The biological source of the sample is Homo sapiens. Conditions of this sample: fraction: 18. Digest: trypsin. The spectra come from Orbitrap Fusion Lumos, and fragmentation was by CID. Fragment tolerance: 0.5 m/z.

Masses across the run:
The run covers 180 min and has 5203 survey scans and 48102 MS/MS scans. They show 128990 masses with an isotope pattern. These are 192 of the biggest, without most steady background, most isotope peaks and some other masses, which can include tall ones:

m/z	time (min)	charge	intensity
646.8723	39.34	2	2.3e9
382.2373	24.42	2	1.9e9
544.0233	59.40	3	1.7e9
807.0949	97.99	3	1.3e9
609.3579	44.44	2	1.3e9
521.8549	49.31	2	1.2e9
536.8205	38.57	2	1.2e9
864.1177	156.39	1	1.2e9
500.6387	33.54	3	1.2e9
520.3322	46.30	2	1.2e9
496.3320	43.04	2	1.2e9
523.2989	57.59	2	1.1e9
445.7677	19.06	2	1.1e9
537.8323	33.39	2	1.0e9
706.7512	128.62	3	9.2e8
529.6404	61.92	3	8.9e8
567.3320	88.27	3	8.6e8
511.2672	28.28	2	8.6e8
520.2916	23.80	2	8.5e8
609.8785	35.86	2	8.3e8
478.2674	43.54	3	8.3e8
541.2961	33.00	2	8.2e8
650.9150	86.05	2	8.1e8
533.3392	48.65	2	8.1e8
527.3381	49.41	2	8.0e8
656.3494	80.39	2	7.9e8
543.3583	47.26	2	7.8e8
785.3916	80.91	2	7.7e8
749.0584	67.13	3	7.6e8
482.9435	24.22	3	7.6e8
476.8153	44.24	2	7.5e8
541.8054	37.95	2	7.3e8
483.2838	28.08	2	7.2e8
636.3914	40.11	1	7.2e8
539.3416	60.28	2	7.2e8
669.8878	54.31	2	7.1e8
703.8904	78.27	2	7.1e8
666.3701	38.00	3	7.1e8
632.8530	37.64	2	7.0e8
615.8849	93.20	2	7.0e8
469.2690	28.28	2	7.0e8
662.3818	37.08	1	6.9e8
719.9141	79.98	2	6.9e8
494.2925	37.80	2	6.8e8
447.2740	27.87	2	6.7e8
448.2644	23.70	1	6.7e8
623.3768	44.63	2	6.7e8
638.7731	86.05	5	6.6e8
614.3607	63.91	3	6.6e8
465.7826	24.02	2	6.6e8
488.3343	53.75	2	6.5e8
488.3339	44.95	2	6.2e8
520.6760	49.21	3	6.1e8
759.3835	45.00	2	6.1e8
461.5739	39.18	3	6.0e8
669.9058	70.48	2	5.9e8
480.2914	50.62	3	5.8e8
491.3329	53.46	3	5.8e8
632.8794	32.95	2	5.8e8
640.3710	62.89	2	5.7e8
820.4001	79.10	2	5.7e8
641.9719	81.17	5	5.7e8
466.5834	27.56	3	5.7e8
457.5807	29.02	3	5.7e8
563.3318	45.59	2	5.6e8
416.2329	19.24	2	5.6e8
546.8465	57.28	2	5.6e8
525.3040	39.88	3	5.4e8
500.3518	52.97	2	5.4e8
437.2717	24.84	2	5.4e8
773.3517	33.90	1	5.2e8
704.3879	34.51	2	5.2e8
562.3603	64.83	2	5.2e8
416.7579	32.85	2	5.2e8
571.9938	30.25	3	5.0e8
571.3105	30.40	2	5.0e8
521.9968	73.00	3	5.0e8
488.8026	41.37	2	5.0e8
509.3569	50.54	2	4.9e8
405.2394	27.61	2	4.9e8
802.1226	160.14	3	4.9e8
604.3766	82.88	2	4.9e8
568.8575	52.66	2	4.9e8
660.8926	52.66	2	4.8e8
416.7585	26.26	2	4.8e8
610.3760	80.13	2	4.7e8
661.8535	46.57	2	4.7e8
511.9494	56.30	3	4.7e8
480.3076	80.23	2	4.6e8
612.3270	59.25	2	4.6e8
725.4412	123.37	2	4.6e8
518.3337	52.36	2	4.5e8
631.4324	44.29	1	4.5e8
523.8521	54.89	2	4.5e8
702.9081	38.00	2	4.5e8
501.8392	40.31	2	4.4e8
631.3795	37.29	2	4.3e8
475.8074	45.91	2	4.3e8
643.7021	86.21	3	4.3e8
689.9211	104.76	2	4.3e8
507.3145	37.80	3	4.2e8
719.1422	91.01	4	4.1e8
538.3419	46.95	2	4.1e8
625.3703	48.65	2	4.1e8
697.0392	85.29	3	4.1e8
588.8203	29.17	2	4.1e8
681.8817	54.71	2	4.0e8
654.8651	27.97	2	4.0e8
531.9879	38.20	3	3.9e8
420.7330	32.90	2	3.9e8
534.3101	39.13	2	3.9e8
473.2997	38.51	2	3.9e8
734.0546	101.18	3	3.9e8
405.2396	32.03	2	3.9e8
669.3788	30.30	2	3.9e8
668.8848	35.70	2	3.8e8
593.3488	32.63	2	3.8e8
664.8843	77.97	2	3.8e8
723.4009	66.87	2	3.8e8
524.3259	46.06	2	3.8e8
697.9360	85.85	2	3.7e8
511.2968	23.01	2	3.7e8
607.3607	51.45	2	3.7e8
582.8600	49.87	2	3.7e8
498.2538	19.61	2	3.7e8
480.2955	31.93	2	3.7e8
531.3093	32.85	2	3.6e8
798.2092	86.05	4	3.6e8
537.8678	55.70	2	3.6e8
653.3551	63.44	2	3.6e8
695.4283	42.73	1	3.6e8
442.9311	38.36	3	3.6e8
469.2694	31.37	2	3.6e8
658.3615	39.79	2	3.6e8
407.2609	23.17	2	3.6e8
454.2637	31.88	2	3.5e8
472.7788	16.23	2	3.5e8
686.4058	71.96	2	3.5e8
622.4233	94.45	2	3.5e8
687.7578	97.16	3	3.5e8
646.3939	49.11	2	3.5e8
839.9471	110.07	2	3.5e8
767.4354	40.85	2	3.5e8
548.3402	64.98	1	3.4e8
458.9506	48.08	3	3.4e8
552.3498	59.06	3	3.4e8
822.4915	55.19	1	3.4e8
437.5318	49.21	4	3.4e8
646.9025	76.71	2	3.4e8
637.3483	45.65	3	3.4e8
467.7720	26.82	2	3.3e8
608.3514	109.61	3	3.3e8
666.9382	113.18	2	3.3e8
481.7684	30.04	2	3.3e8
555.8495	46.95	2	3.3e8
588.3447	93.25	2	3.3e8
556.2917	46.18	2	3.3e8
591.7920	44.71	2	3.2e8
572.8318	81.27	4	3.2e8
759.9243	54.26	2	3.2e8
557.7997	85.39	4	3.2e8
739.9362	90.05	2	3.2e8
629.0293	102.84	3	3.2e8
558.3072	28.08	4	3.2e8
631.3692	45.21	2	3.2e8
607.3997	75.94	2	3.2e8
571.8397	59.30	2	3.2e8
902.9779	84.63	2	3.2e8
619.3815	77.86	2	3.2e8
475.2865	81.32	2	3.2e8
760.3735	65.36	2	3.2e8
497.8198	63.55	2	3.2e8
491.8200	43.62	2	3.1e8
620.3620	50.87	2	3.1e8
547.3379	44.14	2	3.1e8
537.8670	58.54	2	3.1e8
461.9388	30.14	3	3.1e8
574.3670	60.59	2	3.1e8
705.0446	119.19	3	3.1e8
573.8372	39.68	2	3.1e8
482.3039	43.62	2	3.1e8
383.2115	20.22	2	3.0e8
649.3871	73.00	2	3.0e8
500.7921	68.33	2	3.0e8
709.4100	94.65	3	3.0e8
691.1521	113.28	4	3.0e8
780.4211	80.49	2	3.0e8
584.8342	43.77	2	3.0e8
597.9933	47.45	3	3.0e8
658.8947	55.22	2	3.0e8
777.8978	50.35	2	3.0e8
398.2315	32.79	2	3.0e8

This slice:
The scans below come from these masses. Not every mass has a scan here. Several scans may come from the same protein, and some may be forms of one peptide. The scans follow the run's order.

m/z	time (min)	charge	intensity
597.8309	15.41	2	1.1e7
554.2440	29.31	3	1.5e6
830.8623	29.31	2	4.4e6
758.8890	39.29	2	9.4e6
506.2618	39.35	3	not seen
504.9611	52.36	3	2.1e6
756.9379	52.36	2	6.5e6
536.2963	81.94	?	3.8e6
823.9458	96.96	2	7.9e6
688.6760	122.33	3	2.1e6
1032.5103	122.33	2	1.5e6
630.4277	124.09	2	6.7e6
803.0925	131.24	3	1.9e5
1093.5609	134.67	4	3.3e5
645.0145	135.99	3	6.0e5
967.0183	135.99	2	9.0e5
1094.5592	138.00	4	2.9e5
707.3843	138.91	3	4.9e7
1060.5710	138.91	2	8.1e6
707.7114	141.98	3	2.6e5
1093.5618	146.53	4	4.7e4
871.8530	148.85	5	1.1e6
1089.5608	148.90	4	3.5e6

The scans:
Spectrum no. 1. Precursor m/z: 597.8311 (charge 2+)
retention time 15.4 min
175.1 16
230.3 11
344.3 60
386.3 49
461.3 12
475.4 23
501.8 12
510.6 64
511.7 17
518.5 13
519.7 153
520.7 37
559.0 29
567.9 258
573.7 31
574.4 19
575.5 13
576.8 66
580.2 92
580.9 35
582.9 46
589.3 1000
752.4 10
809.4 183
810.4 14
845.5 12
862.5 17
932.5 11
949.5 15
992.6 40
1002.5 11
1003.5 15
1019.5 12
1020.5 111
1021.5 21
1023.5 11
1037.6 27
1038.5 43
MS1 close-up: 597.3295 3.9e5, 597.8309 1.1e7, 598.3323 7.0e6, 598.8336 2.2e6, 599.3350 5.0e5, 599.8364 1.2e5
Best hit: [TMT6plex]-RGFSANSAR 99%
Protein: Keratin, type II cytoskeletal 6A (KRT6A, P02538) (or a close relative)
Annotation: 809.4 -> y8, 1020.5 -> b8, 386.3 -> b1, 992.6 -> a8, 475.4 -> b7++, 1021.5 -> b8 isotope, 862.5 -> b6, 175.1 -> y1, 949.5 -> b7, 810.4 -> y8 isotope, 1002.5 -> b8-H2O

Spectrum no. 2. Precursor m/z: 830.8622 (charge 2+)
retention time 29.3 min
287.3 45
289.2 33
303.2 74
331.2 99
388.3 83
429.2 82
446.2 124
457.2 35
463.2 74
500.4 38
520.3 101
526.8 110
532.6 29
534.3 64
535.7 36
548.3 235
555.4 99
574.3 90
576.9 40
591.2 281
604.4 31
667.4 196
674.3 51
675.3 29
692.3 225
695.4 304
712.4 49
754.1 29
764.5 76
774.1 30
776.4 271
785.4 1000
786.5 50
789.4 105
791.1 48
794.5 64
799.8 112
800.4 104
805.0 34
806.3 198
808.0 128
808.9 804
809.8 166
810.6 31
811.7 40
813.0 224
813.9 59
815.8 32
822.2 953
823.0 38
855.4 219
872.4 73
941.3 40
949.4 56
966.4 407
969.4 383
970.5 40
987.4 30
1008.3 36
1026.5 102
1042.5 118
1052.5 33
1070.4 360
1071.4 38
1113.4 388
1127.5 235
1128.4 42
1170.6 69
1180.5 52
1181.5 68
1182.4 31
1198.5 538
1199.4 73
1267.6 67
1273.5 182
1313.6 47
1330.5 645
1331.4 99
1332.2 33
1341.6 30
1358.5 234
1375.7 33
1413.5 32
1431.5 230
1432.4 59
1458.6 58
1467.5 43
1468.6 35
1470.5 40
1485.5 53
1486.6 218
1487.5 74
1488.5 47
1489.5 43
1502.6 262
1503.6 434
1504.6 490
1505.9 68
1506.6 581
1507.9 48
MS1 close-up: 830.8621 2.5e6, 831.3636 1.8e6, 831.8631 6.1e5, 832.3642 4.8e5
Best hit: [TMT6plex]-TGC[Carbamidomethyl]FC[Carbamidomethyl]NTGAC[Carbamidomethyl]QR 99%
Protein: Molybdenum cofactor sulfurase (MOCOS, Q96EN8)
Annotation: 822.2 -> prec-H2O++, 1330.5 -> y11, 1198.5 -> b9, 966.4 -> y8, 1113.4 -> y9, 969.4 -> b6, 1070.4 -> b7, 695.4 -> b4, 591.2 -> y5, 548.3 -> b3, 1127.5 -> b8, 1358.5 -> b10, 692.3 -> y6, 855.4 -> b5, 1486.6 -> b11, 806.3 -> y7, 667.4 -> a4, 1273.5 -> y10, 446.2 -> y3-NH3, 1042.5 -> a7, 789.4 -> y7-NH3, 520.3 -> a3, 1331.4 -> y11 isotope, 331.2 -> b1, 574.3 -> y5-NH3, 388.3 -> b2, 463.2 -> y3, 1487.5 -> b11 isotope, 1199.4 -> b9 isotope, 1170.6 -> a9, 1181.5 -> b9-NH3, 534.3 -> y4, 1458.6 -> a11, 949.4 -> y8-NH3, 1180.5 -> b9-H2O, 674.3 -> y6-H2O, 1128.4 -> b8 isotope, 970.5 -> b6 isotope, 1071.4 -> b7 isotope, 1052.5 -> b7-H2O, 1182.4 -> b9-NH3 isotope, 1341.6 -> b10-NH3

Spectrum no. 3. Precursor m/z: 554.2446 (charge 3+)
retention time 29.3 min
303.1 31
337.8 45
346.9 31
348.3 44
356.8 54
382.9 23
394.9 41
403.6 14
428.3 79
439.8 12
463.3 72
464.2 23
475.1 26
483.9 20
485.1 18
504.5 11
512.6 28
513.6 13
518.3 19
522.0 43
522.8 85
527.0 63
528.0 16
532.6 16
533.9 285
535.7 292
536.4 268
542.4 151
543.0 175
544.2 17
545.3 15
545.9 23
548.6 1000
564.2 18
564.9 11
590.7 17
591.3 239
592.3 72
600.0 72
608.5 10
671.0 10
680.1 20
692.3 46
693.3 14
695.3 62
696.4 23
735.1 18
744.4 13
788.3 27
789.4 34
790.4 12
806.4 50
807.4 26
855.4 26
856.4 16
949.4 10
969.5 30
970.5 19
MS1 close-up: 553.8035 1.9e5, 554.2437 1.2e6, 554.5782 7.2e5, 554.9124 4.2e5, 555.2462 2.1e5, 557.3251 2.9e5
The same neutral mass as scan 2, in a different charge state and at about the same time. The peaks in common include that scan's b4, b5, b6, y3, y5, y6 and y7.
Best hit: [TMT6plex]-TGC[Carbamidomethyl]FC[Carbamidomethyl]NTGAC[Carbamidomethyl]QR 99%
Protein: Molybdenum cofactor sulfurase (MOCOS, Q96EN8)
Annotation: 548.6 -> prec-H2O+++, 535.7 -> b7++, 591.3 -> y5, 592.3 -> y5 isotope, 463.3 -> y3, 695.3 -> b4, 806.4 -> y7, 692.3 -> y6, 789.4 -> y7-NH3, 346.9 -> y6++, 969.5 -> b6, 788.3 -> y7-H2O, 855.4 -> b5, 807.4 -> y7 isotope, 696.4 -> b4 isotope, 464.2 -> y3 isotope, 970.5 -> b6 isotope, 856.4 -> b5 isotope, 693.3 -> y6 isotope, 790.4 -> y7-NH3 isotope

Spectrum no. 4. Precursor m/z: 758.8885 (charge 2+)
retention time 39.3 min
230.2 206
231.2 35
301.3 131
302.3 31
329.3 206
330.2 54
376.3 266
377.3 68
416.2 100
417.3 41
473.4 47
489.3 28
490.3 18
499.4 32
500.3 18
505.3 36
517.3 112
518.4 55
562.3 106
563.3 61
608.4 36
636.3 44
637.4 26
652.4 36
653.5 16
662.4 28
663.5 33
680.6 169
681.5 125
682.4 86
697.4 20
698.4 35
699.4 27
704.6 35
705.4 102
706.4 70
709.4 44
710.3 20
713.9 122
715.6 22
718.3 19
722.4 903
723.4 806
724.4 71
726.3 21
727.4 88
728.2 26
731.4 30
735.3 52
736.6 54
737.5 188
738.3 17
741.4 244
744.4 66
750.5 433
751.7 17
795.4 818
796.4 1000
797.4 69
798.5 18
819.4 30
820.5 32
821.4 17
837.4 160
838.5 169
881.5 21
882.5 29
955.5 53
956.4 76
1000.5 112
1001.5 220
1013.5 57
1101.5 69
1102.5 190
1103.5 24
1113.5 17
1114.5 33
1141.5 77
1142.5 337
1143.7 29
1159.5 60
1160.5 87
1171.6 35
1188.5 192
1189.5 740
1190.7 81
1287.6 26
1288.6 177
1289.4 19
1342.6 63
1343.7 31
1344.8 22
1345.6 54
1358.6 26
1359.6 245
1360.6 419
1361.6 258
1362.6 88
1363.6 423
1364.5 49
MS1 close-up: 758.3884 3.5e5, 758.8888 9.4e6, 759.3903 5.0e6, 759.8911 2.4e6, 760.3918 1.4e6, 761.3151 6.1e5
Best hit: [TMT6plex]-VSTYDC[Carbamidomethyl]GEK[TMT6plex] 99%
Protein: Molybdenum cofactor sulfurase (MOCOS, Q96EN8)
Annotation: 722.4 -> y4, 795.4 -> b5, 376.3 -> y1, 329.3 -> b1, 1188.5 -> y8, 837.4 -> y5, 301.3 -> a1, 517.3 -> b3, 1000.5 -> y6, 562.3 -> y3, 705.4 -> y4-NH3, 416.2 -> b2, 1141.5 -> b8, 1101.5 -> y7, 377.3 -> y1 isotope, 955.5 -> b6, 505.3 -> y2, 652.4 -> a4, 1171.6 -> y8-NH3, 820.5 -> y5-NH3, 499.4 -> b3-H2O, 819.4 -> y5-H2O, 489.3 -> a3, 662.4 -> b4-H2O, 821.4 -> y5-NH3 isotope

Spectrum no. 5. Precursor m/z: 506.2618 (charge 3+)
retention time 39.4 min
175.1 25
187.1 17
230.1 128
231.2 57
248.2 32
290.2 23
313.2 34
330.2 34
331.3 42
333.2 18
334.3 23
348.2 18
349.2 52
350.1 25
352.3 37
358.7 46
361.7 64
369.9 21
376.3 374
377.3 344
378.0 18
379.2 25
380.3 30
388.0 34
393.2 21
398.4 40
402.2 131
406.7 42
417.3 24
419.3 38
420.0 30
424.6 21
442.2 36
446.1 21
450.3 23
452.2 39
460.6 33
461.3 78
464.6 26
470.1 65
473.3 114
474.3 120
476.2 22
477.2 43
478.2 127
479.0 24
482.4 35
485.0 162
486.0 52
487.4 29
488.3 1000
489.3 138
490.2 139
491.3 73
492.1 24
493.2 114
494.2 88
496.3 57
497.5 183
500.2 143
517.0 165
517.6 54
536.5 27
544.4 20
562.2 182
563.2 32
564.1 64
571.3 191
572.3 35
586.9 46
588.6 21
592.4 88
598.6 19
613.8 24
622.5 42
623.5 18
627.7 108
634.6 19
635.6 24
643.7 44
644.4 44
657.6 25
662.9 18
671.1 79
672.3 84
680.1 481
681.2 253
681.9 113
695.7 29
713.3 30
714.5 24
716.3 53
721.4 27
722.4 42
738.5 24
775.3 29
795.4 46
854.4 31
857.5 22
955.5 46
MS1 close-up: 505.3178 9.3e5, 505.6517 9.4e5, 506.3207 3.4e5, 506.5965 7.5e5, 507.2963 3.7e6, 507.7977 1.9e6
Same neutral mass as scan 4, in a different charge state and at about the same time. Shared peaks include scan 4's b3, y1 and y3.
Best hit: [TMT6plex]-VSTYDC[Carbamidomethyl]GEK[TMT6plex] 95%
Protein: Molybdenum cofactor sulfurase (MOCOS, Q96EN8)
Annotation: 680.1 -> b4, 376.3 -> y1, 681.2 -> b4 isotope, 571.3 -> b8++, 497.5 -> b7-H2O++, 562.2 -> y3, 517.0 -> b3, 478.2 -> b6++, 563.2 -> y3 isotope

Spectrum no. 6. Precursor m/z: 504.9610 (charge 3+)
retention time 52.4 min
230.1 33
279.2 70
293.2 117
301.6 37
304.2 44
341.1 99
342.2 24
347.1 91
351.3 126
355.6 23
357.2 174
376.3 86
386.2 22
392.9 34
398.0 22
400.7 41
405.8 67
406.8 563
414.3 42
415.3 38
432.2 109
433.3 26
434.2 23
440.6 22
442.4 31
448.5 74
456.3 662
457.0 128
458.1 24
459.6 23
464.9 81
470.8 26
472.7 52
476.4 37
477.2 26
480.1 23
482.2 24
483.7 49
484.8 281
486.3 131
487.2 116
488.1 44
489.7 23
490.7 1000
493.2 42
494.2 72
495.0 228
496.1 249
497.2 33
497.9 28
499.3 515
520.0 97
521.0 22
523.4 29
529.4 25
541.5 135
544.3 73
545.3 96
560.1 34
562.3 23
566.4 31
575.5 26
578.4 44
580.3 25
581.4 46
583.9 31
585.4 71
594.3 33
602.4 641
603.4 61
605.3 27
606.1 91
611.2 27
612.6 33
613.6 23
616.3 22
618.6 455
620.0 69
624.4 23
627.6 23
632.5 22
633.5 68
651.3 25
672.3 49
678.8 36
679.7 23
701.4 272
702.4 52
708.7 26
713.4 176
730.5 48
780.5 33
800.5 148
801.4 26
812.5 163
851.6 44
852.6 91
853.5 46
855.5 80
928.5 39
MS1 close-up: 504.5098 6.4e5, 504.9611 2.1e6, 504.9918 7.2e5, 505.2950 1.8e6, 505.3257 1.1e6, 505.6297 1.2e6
Best hit: [TMT6plex]-QQVQVVGLQER 99%
Protein: Kinesin-like protein KIF2A (KIF2A, O00139)
Annotation: 456.3 -> b6++, 602.4 -> y5, 406.8 -> b5++, 499.3 -> prec-H2O+++, 484.8 -> b7++, 701.4 -> y6, 713.4 -> b4, 357.2 -> b4++, 812.5 -> b5, 800.5 -> y7, 541.5 -> b8++, 486.3 -> b2, 351.3 -> y6++, 432.2 -> y3, 545.3 -> y4, 464.9 -> y8++, 585.4 -> b3, 603.4 -> y5 isotope, 702.4 -> y6 isotope, 304.2 -> y2, 928.5 -> y8, 801.4 -> y7 isotope, 433.3 -> y3 isotope

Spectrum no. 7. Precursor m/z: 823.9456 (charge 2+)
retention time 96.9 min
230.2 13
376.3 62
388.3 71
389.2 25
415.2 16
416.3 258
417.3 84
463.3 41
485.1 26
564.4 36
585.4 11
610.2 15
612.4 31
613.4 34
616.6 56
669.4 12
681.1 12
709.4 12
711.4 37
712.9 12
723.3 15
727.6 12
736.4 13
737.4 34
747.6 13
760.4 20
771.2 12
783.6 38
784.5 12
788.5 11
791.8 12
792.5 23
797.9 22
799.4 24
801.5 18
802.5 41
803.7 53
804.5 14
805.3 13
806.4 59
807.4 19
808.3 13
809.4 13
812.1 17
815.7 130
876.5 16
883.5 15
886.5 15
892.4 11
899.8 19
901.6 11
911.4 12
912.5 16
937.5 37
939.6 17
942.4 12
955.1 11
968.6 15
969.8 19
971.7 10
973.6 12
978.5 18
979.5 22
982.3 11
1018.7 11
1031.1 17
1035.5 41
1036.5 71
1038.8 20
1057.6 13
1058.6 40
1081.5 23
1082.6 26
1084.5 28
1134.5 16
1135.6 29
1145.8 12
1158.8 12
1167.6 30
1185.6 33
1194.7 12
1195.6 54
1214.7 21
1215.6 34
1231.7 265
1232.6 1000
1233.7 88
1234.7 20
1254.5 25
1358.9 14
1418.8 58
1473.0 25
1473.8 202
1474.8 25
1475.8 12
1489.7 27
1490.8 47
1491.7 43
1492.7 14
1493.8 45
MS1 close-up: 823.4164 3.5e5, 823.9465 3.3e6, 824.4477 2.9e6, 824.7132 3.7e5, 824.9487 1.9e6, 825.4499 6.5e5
Best hit: [TMT6plex]-WPVGNQGLLYDR 99%
Protein: Molybdenum cofactor sulfurase (MOCOS, Q96EN8)
Annotation: 1231.7 -> y11, 416.3 -> b1, 417.3 -> b1 isotope, 388.3 -> a1, 1035.5 -> y9, 783.6 -> b5, 612.4 -> b3, 1473.0 -> b11, 1081.5 -> b8, 1214.7 -> y11-NH3, 784.5 -> b5 isotope

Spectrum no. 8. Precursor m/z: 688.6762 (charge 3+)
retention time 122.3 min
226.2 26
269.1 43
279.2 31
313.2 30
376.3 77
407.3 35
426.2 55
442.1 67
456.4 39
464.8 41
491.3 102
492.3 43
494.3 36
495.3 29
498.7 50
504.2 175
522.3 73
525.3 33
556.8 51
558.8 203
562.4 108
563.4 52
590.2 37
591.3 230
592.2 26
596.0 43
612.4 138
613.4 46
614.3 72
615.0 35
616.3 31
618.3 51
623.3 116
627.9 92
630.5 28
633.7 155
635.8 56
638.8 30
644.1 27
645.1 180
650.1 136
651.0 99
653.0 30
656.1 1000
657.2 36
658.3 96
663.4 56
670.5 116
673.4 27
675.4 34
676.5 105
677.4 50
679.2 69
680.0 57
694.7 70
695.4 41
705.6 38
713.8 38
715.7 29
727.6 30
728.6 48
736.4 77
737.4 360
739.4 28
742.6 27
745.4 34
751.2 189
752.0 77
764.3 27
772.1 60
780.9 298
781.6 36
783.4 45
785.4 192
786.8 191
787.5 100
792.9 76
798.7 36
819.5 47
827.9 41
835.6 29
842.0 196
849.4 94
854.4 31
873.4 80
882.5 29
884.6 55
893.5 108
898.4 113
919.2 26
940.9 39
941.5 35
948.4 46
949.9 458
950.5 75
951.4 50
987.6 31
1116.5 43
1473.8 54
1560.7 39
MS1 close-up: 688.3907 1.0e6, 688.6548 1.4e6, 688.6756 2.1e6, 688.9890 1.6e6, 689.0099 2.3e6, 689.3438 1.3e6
Best hit: [TMT6plex]-LLC[Carbamidomethyl]EQNEEEVSPQLF 90%
Protein: Kinesin-like protein KIF2A (KIF2A, O00139)
Annotation: 949.9 -> b14++, 737.4 -> b10++, 780.9 -> b11++, 591.3 -> y5, 558.8 -> b7++, 504.2 -> y4, 623.3 -> b8++, 893.5 -> b13++, 873.4 -> b5, 1473.8 -> b10, 819.5 -> y7, 948.4 -> y8, 1116.5 -> b7, 456.4 -> b2, 1560.7 -> b11, 407.3 -> y3, 745.4 -> b4, 616.3 -> b3, 279.2 -> y2, 987.6 -> b6, 592.2 -> y5 isotope

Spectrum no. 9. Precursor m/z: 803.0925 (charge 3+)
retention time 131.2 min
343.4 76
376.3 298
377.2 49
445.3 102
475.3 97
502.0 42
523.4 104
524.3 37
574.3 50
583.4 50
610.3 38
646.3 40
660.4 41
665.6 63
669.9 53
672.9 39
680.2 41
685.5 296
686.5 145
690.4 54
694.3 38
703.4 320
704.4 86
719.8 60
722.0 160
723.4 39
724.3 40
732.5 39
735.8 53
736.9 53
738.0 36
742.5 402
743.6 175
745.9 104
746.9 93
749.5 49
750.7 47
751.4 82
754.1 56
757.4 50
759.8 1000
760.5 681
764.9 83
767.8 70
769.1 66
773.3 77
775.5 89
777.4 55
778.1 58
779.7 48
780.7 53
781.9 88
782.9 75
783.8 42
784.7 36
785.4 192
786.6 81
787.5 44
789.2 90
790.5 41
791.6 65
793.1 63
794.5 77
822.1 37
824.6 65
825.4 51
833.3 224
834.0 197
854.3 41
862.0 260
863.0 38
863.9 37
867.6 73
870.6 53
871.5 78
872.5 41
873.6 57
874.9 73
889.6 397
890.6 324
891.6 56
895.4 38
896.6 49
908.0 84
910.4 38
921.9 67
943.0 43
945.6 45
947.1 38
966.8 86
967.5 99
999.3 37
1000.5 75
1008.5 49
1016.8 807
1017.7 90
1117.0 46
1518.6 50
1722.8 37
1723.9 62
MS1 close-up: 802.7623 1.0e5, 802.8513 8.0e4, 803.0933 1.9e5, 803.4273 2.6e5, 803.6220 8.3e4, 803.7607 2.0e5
Best hit: [TMT6plex]-YEDAYQ[Deamidated]YQNIFGPLVK[TMT6plex] 80% / [TMT6plex]-YEDAYQYQ[Deamidated]NIFGPLVK[TMT6plex] 10%
Same sequence; the site is what is uncertain.
Protein: Regulator of nonsense transcripts 1 (UPF1, Q92900)
Annotation for the first candidate: 759.8 -> b10++, 1016.8 -> b15++, 742.5 -> y5, 889.6 -> y6, 703.4 -> b9++, 376.3 -> y1, 685.5 -> y4, 862.0 -> b12++, 833.3 -> b11++, 743.6 -> y5 isotope, 686.5 -> y4 isotope, 445.3 -> y6++, 475.3 -> y2, 966.8 -> b14++, 1000.5 -> b6, 690.4 -> b4-H2O, 377.2 -> y1 isotope, 646.3 -> b8++, 910.4 -> b13++, 1722.8 -> b12

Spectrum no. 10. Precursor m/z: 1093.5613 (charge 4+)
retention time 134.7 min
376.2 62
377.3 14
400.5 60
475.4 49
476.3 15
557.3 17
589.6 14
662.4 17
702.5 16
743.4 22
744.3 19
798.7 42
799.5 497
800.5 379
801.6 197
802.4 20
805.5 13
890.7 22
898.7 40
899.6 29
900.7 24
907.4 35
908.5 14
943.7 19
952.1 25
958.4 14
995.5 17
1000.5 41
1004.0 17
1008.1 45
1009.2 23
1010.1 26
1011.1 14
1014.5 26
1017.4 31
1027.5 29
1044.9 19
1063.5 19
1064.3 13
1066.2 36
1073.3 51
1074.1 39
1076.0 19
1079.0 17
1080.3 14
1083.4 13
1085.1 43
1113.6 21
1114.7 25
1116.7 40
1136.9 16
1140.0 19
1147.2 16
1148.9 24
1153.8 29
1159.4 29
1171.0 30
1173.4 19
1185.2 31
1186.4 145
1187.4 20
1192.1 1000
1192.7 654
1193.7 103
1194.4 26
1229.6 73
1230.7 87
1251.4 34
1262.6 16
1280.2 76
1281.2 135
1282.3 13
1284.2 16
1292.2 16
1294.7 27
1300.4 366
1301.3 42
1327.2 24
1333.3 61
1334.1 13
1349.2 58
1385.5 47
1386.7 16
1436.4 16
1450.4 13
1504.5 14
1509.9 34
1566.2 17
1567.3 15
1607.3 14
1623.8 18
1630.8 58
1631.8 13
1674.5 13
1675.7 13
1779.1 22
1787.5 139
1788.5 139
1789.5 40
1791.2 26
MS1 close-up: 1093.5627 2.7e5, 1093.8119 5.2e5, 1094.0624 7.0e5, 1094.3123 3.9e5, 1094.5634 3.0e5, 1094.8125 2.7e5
Best hit: [TMT6plex]-QTRPVQSWLC[Carbamidomethyl]DPDAMEQGETPLTM[Oxidation]LQSQVPNIVK[TMT6plex] 90%
Protein: Cullin-associated NEDD8-dissociated protein 1 (CAND1, Q86VP6)
Annotation: 799.5 -> y5, 1229.6 -> b19++, 376.2 -> y1, 475.4 -> y2, 1008.1 -> b15++, 898.7 -> y6, 899.6 -> y6 isotope, 1114.7 -> y18++, 743.4 -> b10++, 1113.6 -> y8, 476.3 -> y2 isotope, 377.3 -> y1 isotope

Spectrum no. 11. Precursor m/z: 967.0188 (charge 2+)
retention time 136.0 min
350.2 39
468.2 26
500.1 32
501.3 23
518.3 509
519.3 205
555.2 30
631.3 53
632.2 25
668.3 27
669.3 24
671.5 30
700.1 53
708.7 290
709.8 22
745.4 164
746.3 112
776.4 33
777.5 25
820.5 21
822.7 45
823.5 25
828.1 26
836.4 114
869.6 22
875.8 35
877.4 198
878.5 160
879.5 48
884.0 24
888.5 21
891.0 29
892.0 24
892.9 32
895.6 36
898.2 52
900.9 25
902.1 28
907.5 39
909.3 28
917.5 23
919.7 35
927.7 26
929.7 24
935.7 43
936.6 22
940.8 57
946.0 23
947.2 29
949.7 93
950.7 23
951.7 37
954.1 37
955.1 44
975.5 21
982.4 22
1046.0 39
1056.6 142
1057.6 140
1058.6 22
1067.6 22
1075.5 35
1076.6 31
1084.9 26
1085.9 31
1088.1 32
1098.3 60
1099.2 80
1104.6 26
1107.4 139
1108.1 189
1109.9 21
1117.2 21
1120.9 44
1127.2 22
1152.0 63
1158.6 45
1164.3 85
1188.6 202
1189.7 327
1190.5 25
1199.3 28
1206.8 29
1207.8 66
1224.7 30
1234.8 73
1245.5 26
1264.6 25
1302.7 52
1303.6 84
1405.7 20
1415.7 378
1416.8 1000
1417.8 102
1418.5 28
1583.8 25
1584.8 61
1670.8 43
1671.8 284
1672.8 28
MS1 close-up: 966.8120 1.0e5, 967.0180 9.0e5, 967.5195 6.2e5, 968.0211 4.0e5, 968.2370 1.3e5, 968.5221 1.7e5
Best hit: [TMT6plex]-SVLC[Carbamidomethyl]STPTINIPASPF 99%
Protein: Lymphokine-activated killer T-cell-originated protein kinase (PBK, Q96KB5)
Annotation: 518.3 -> y5, 1415.7 -> b11, 519.3 -> y5 isotope, 1188.6 -> b9, 877.4 -> b6, 745.4 -> y7, 1056.6 -> y10, 631.3 -> y6, 1302.7 -> b10, 1670.8 -> b14, 350.2 -> y3, 1075.5 -> b8, 776.4 -> b5, 1076.6 -> b8 isotope, 671.5 -> b4-H2O, 1583.8 -> b13, 632.2 -> y6 isotope

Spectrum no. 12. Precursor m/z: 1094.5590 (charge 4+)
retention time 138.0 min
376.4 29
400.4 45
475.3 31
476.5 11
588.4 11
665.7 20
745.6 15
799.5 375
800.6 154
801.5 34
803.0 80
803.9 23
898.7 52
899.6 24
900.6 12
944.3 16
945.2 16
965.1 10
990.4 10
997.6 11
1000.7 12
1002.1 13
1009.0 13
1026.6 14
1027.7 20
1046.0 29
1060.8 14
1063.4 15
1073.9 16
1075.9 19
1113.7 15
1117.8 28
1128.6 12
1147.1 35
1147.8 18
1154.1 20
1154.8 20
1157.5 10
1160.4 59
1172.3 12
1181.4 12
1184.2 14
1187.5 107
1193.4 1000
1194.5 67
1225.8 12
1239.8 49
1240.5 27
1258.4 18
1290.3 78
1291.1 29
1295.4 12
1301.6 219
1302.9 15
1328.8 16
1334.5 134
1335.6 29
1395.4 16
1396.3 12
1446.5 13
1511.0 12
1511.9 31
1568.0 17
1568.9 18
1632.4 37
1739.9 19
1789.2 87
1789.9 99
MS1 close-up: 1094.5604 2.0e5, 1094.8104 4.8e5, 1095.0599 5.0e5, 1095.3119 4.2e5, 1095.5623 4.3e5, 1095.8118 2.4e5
Best hit: [TMT6plex]-QTRPVQSW[Trp->Kynurenin]LC[Carbamidomethyl]DPDAM[Oxidation]EQGETPLTMLQSQVPNIVK[TMT6plex] 30% / something unlisted 70%
Protein: Cullin-associated NEDD8-dissociated protein 1 (CAND1, Q86VP6), if the peptide is right
Annotation: 799.5 -> y5, 800.6 -> y5 isotope, 1334.5 -> y33-H2O+++ or y33-NH3+++, 1789.2 -> b29++, 803.0 -> b11++, 1290.3 -> b20++, 898.7 -> y6, 1239.8 -> b19++, 400.4 -> y5++, 475.3 -> y2, 376.4 -> y1, 899.6 -> y6 isotope, 476.5 -> y2 isotope

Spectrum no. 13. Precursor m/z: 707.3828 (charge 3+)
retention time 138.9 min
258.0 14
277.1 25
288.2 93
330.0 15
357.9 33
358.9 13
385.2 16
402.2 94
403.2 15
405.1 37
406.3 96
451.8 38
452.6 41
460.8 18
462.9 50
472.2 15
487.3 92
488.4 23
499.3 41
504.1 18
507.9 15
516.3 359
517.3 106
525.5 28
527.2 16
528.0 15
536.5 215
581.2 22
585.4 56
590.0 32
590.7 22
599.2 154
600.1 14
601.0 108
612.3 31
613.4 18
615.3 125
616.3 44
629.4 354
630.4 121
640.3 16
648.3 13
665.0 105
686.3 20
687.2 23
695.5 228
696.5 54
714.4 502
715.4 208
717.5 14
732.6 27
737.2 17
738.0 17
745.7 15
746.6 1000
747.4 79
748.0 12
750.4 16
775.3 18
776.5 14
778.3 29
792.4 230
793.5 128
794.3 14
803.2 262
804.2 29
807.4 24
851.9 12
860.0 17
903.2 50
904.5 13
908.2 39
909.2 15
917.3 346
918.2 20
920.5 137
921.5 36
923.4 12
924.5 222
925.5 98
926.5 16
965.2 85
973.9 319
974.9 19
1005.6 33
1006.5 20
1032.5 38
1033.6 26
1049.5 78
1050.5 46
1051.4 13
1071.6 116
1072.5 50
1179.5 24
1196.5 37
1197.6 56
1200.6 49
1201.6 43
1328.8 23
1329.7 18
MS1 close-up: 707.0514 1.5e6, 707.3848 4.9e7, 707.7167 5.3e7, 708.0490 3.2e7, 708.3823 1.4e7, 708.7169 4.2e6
Best hit: [TMT6plex]-QNLEPLFEQYINNLR 99%
Protein: Keratin, type II cytoskeletal 6A (KRT6A, P02538) (or a close relative)
Annotation: 746.6 -> b10++, 714.4 -> b4, 516.3 -> y4, 629.4 -> y5, 917.3 -> b13++, 973.9 -> b14++, 803.2 -> b11++, 792.4 -> y6, 924.5 -> b6, 536.5 -> b7++, 715.4 -> b4 isotope, 599.2 -> y9++, 920.5 -> y7, 630.4 -> y5 isotope, 1071.6 -> b7, 601.0 -> b8++, 517.3 -> y4 isotope, 665.0 -> b9++, 925.5 -> b6 isotope, 406.3 -> b5++, 402.2 -> y3, 288.2 -> y2, 1049.5 -> y8, 585.4 -> b3, 1072.5 -> b7 isotope, 1200.6 -> b8, 1050.5 -> y8 isotope, 1201.6 -> b8 isotope, 499.3 -> y4-NH3, 1032.5 -> y8-NH3, 1196.5 -> y9, 921.5 -> y7 isotope, 612.3 -> y5-NH3, 525.5 -> y8++, 1033.6 -> y8-NH3 isotope, 1328.8 -> b9, 1329.7 -> b9 isotope, 403.2 -> y3 isotope

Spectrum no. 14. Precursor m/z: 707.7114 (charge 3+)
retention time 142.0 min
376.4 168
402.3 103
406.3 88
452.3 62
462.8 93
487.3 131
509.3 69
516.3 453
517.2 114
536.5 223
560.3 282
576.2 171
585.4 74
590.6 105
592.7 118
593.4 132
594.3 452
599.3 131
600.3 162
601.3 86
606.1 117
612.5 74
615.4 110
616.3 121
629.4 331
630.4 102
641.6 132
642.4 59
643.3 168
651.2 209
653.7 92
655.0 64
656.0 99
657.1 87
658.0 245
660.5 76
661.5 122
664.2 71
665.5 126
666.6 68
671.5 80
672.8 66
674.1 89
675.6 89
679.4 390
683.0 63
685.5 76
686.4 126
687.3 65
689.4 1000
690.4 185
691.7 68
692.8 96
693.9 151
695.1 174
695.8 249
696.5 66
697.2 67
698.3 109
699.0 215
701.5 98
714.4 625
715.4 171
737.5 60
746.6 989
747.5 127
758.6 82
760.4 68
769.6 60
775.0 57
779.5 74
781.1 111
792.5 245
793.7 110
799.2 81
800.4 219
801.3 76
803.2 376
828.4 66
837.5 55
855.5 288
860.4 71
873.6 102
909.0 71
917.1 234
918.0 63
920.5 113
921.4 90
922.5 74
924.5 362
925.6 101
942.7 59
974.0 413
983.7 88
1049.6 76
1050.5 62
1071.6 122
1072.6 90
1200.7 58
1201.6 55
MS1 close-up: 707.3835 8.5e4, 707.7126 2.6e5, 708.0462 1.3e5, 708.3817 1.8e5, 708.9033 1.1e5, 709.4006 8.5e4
Relative to scan 13, this peptide measures about 0.99 Da heavier. Shared peaks include that scan's b10++, b11++, b14++, y3, y4, y5, y6 and y9++.
Best hit: [TMT6plex]-QNLEPLFEQ[Deamidated]YINNLR 85% / something unlisted 15%
Protein: Keratin, type II cytoskeletal 6A (KRT6A, P02538) (or a close relative)
Annotation: 746.6 -> b10++, 714.4 -> b4, 516.3 -> y4, 974.0 -> b14++, 803.2 -> b11++, 924.5 -> b6, 629.4 -> y5, 792.5 -> y6, 536.5 -> b7++, 715.4 -> b4 isotope, 599.3 -> y9++, 686.4 -> a4, 665.5 -> b9++, 1071.6 -> b7, 517.2 -> y4 isotope, 402.3 -> y3, 630.4 -> y5 isotope, 925.6 -> b6 isotope, 656.0 -> y10++, 1072.6 -> b7 isotope, 585.4 -> b3, 696.5 -> b4-H2O, 1200.7 -> b8, 1201.6 -> b8 isotope

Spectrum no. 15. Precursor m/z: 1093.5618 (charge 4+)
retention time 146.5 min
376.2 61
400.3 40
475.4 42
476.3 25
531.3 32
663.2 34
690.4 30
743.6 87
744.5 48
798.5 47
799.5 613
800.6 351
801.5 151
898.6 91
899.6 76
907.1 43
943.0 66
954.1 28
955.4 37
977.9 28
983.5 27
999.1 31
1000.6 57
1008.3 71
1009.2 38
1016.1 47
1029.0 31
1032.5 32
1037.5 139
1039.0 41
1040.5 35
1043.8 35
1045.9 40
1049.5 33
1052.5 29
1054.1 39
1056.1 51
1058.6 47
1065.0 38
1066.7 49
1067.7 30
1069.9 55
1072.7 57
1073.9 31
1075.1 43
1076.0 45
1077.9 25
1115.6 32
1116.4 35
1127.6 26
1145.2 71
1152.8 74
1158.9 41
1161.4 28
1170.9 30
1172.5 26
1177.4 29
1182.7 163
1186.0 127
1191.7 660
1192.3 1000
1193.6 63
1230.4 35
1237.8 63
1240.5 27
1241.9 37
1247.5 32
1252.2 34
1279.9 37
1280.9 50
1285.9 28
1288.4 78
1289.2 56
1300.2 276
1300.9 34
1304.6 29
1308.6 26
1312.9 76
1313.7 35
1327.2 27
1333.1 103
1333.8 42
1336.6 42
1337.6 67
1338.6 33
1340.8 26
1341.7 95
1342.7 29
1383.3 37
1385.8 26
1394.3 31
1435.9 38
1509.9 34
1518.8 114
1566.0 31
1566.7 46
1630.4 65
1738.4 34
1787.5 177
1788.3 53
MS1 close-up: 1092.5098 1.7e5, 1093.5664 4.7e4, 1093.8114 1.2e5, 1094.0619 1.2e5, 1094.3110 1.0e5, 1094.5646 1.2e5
The same precursor as scan 10, but 12 min later. A modification may sit on another residue here, which would move the fragments between the two sites. Recurring here: that scan's y1, y2, y5 and y6.
Best hit: [TMT6plex]-QTRPVQSWLC[Carbamidomethyl]DPDAM[Oxidation]EQGETPLTMLQSQVPNIVK[TMT6plex] 65% / [TMT6plex]-QTRPVQSWLC[Carbamidomethyl]DPDAMEQGETPLTM[Oxidation]LQSQVPNIVK[TMT6plex] 20%
Same sequence; the site is what is uncertain.
Protein: Cullin-associated NEDD8-dissociated protein 1 (CAND1, Q86VP6)
Annotation for the first candidate: 799.5 -> y5, 800.6 -> y5 isotope, 1333.1 -> y33-H2O+++ or y33-NH3+++, 898.6 -> y6, 743.6 -> b10++ or y11++, 376.2 -> y1, 475.4 -> y2, 1241.9 -> y9

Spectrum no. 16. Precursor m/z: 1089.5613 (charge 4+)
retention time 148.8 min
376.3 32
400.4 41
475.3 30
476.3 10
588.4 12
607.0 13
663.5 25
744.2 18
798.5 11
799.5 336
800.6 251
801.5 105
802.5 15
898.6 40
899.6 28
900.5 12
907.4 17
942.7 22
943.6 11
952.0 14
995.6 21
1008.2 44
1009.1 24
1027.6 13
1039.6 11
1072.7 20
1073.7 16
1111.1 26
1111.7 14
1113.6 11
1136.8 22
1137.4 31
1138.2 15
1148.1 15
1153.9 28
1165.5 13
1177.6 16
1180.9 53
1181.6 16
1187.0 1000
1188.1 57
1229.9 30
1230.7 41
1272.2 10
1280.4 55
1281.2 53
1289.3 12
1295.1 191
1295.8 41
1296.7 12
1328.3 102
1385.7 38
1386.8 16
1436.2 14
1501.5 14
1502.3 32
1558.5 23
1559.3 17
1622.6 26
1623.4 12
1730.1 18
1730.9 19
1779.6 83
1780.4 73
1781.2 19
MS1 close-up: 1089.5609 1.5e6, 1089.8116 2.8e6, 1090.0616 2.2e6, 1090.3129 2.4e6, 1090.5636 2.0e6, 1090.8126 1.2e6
Compared with scan 10, this peptide measures about 16.00 Da lighter. Shared peaks include scan 10's b15++, b19++, y1, y2, y5 and y6.
Best hit: [TMT6plex]-QTRPVQSWLC[Carbamidomethyl]DPDAMEQGETPLTMLQSQVPNIVK[TMT6plex] 99%
Protein: Cullin-associated NEDD8-dissociated protein 1 (CAND1, Q86VP6)
Annotation: 799.5 -> y5, 1280.4 -> b20++, 1008.2 -> b15++, 400.4 -> y5++, 898.6 -> y6, 376.3 -> y1, 1229.9 -> b19++, 475.3 -> y2, 899.6 -> y6 isotope, 663.5 -> b9++, 942.7 -> b14++, 1136.8 -> b17++, 476.3 -> y2 isotope

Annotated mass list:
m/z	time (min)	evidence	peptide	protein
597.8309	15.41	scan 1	[TMT6plex]-RGFSANSAR	KRT6A (or a close relative)
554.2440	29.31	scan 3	[TMT6plex]-TGC[Carbamidomethyl]FC[Carbamidomethyl]NTGAC[Carbamidomethyl]QR	MOCOS
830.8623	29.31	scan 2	[TMT6plex]-TGC[Carbamidomethyl]FC[Carbamidomethyl]NTGAC[Carbamidomethyl]QR	MOCOS
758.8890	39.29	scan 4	[TMT6plex]-VSTYDC[Carbamidomethyl]GEK[TMT6plex]	MOCOS
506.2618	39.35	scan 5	[TMT6plex]-VSTYDC[Carbamidomethyl]GEK[TMT6plex]	MOCOS
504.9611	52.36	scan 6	[TMT6plex]-QQVQVVGLQER	KIF2A
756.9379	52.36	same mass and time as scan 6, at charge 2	[TMT6plex]-QQVQVVGLQER	KIF2A
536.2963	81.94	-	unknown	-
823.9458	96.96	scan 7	[TMT6plex]-WPVGNQGLLYDR	MOCOS
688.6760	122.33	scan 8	[TMT6plex]-LLC[Carbamidomethyl]EQNEEEVSPQLF	KIF2A
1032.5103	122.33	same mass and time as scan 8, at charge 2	[TMT6plex]-LLC[Carbamidomethyl]EQNEEEVSPQLF	KIF2A
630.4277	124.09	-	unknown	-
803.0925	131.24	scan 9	[TMT6plex]-YEDAYQ[Deamidated]YQNIFGPLVK[TMT6plex] (site uncertain)	UPF1
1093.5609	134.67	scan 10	[TMT6plex]-QTRPVQSWLC[Carbamidomethyl]DPDAMEQGETPLTM[Oxidation]LQSQVPNIVK[TMT6plex]	CAND1
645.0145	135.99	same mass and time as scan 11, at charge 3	[TMT6plex]-SVLC[Carbamidomethyl]STPTINIPASPF	PBK
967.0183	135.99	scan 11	[TMT6plex]-SVLC[Carbamidomethyl]STPTINIPASPF	PBK
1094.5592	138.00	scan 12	[TMT6plex]-QTRPVQSW[Trp->Kynurenin]LC[Carbamidomethyl]DPDAM[Oxidation]EQGETPLTMLQSQVPNIVK[TMT6plex] (only a guess)	CAND1, if the peptide is right
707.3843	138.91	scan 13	[TMT6plex]-QNLEPLFEQYINNLR	KRT6A (or a close relative)
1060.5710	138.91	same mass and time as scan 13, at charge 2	[TMT6plex]-QNLEPLFEQYINNLR	KRT6A (or a close relative)
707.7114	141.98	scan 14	[TMT6plex]-QNLEPLFEQ[Deamidated]YINNLR	KRT6A (or a close relative)
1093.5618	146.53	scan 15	[TMT6plex]-QTRPVQSWLC[Carbamidomethyl]DPDAM[Oxidation]EQGETPLTMLQSQVPNIVK[TMT6plex] (site uncertain)	CAND1
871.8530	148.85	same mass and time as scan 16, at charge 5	[TMT6plex]-QTRPVQSWLC[Carbamidomethyl]DPDAMEQGETPLTMLQSQVPNIVK[TMT6plex]	CAND1
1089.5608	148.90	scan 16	[TMT6plex]-QTRPVQSWLC[Carbamidomethyl]DPDAMEQGETPLTMLQSQVPNIVK[TMT6plex]	CAND1

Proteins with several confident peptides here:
- Scans 1, 13 and 14: 2 peptides of Keratin, type II cytoskeletal 6A (KRT6A, P02538). These scans cover residues 16-24 and 208-222 of its 564 residues. Each could also come from a close relative.
- Scans 2, 3, 4, 5 and 7: 3 peptides of Molybdenum cofactor sulfurase (MOCOS, Q96EN8). These scans cover residues 420-431, 603-614 and 681-689 of its 888 residues.
- Scans 6 and 8: 2 peptides of Kinesin-like protein KIF2A (KIF2A, O00139). These scans cover residues 392-402 and 594-608 of its 706 residues.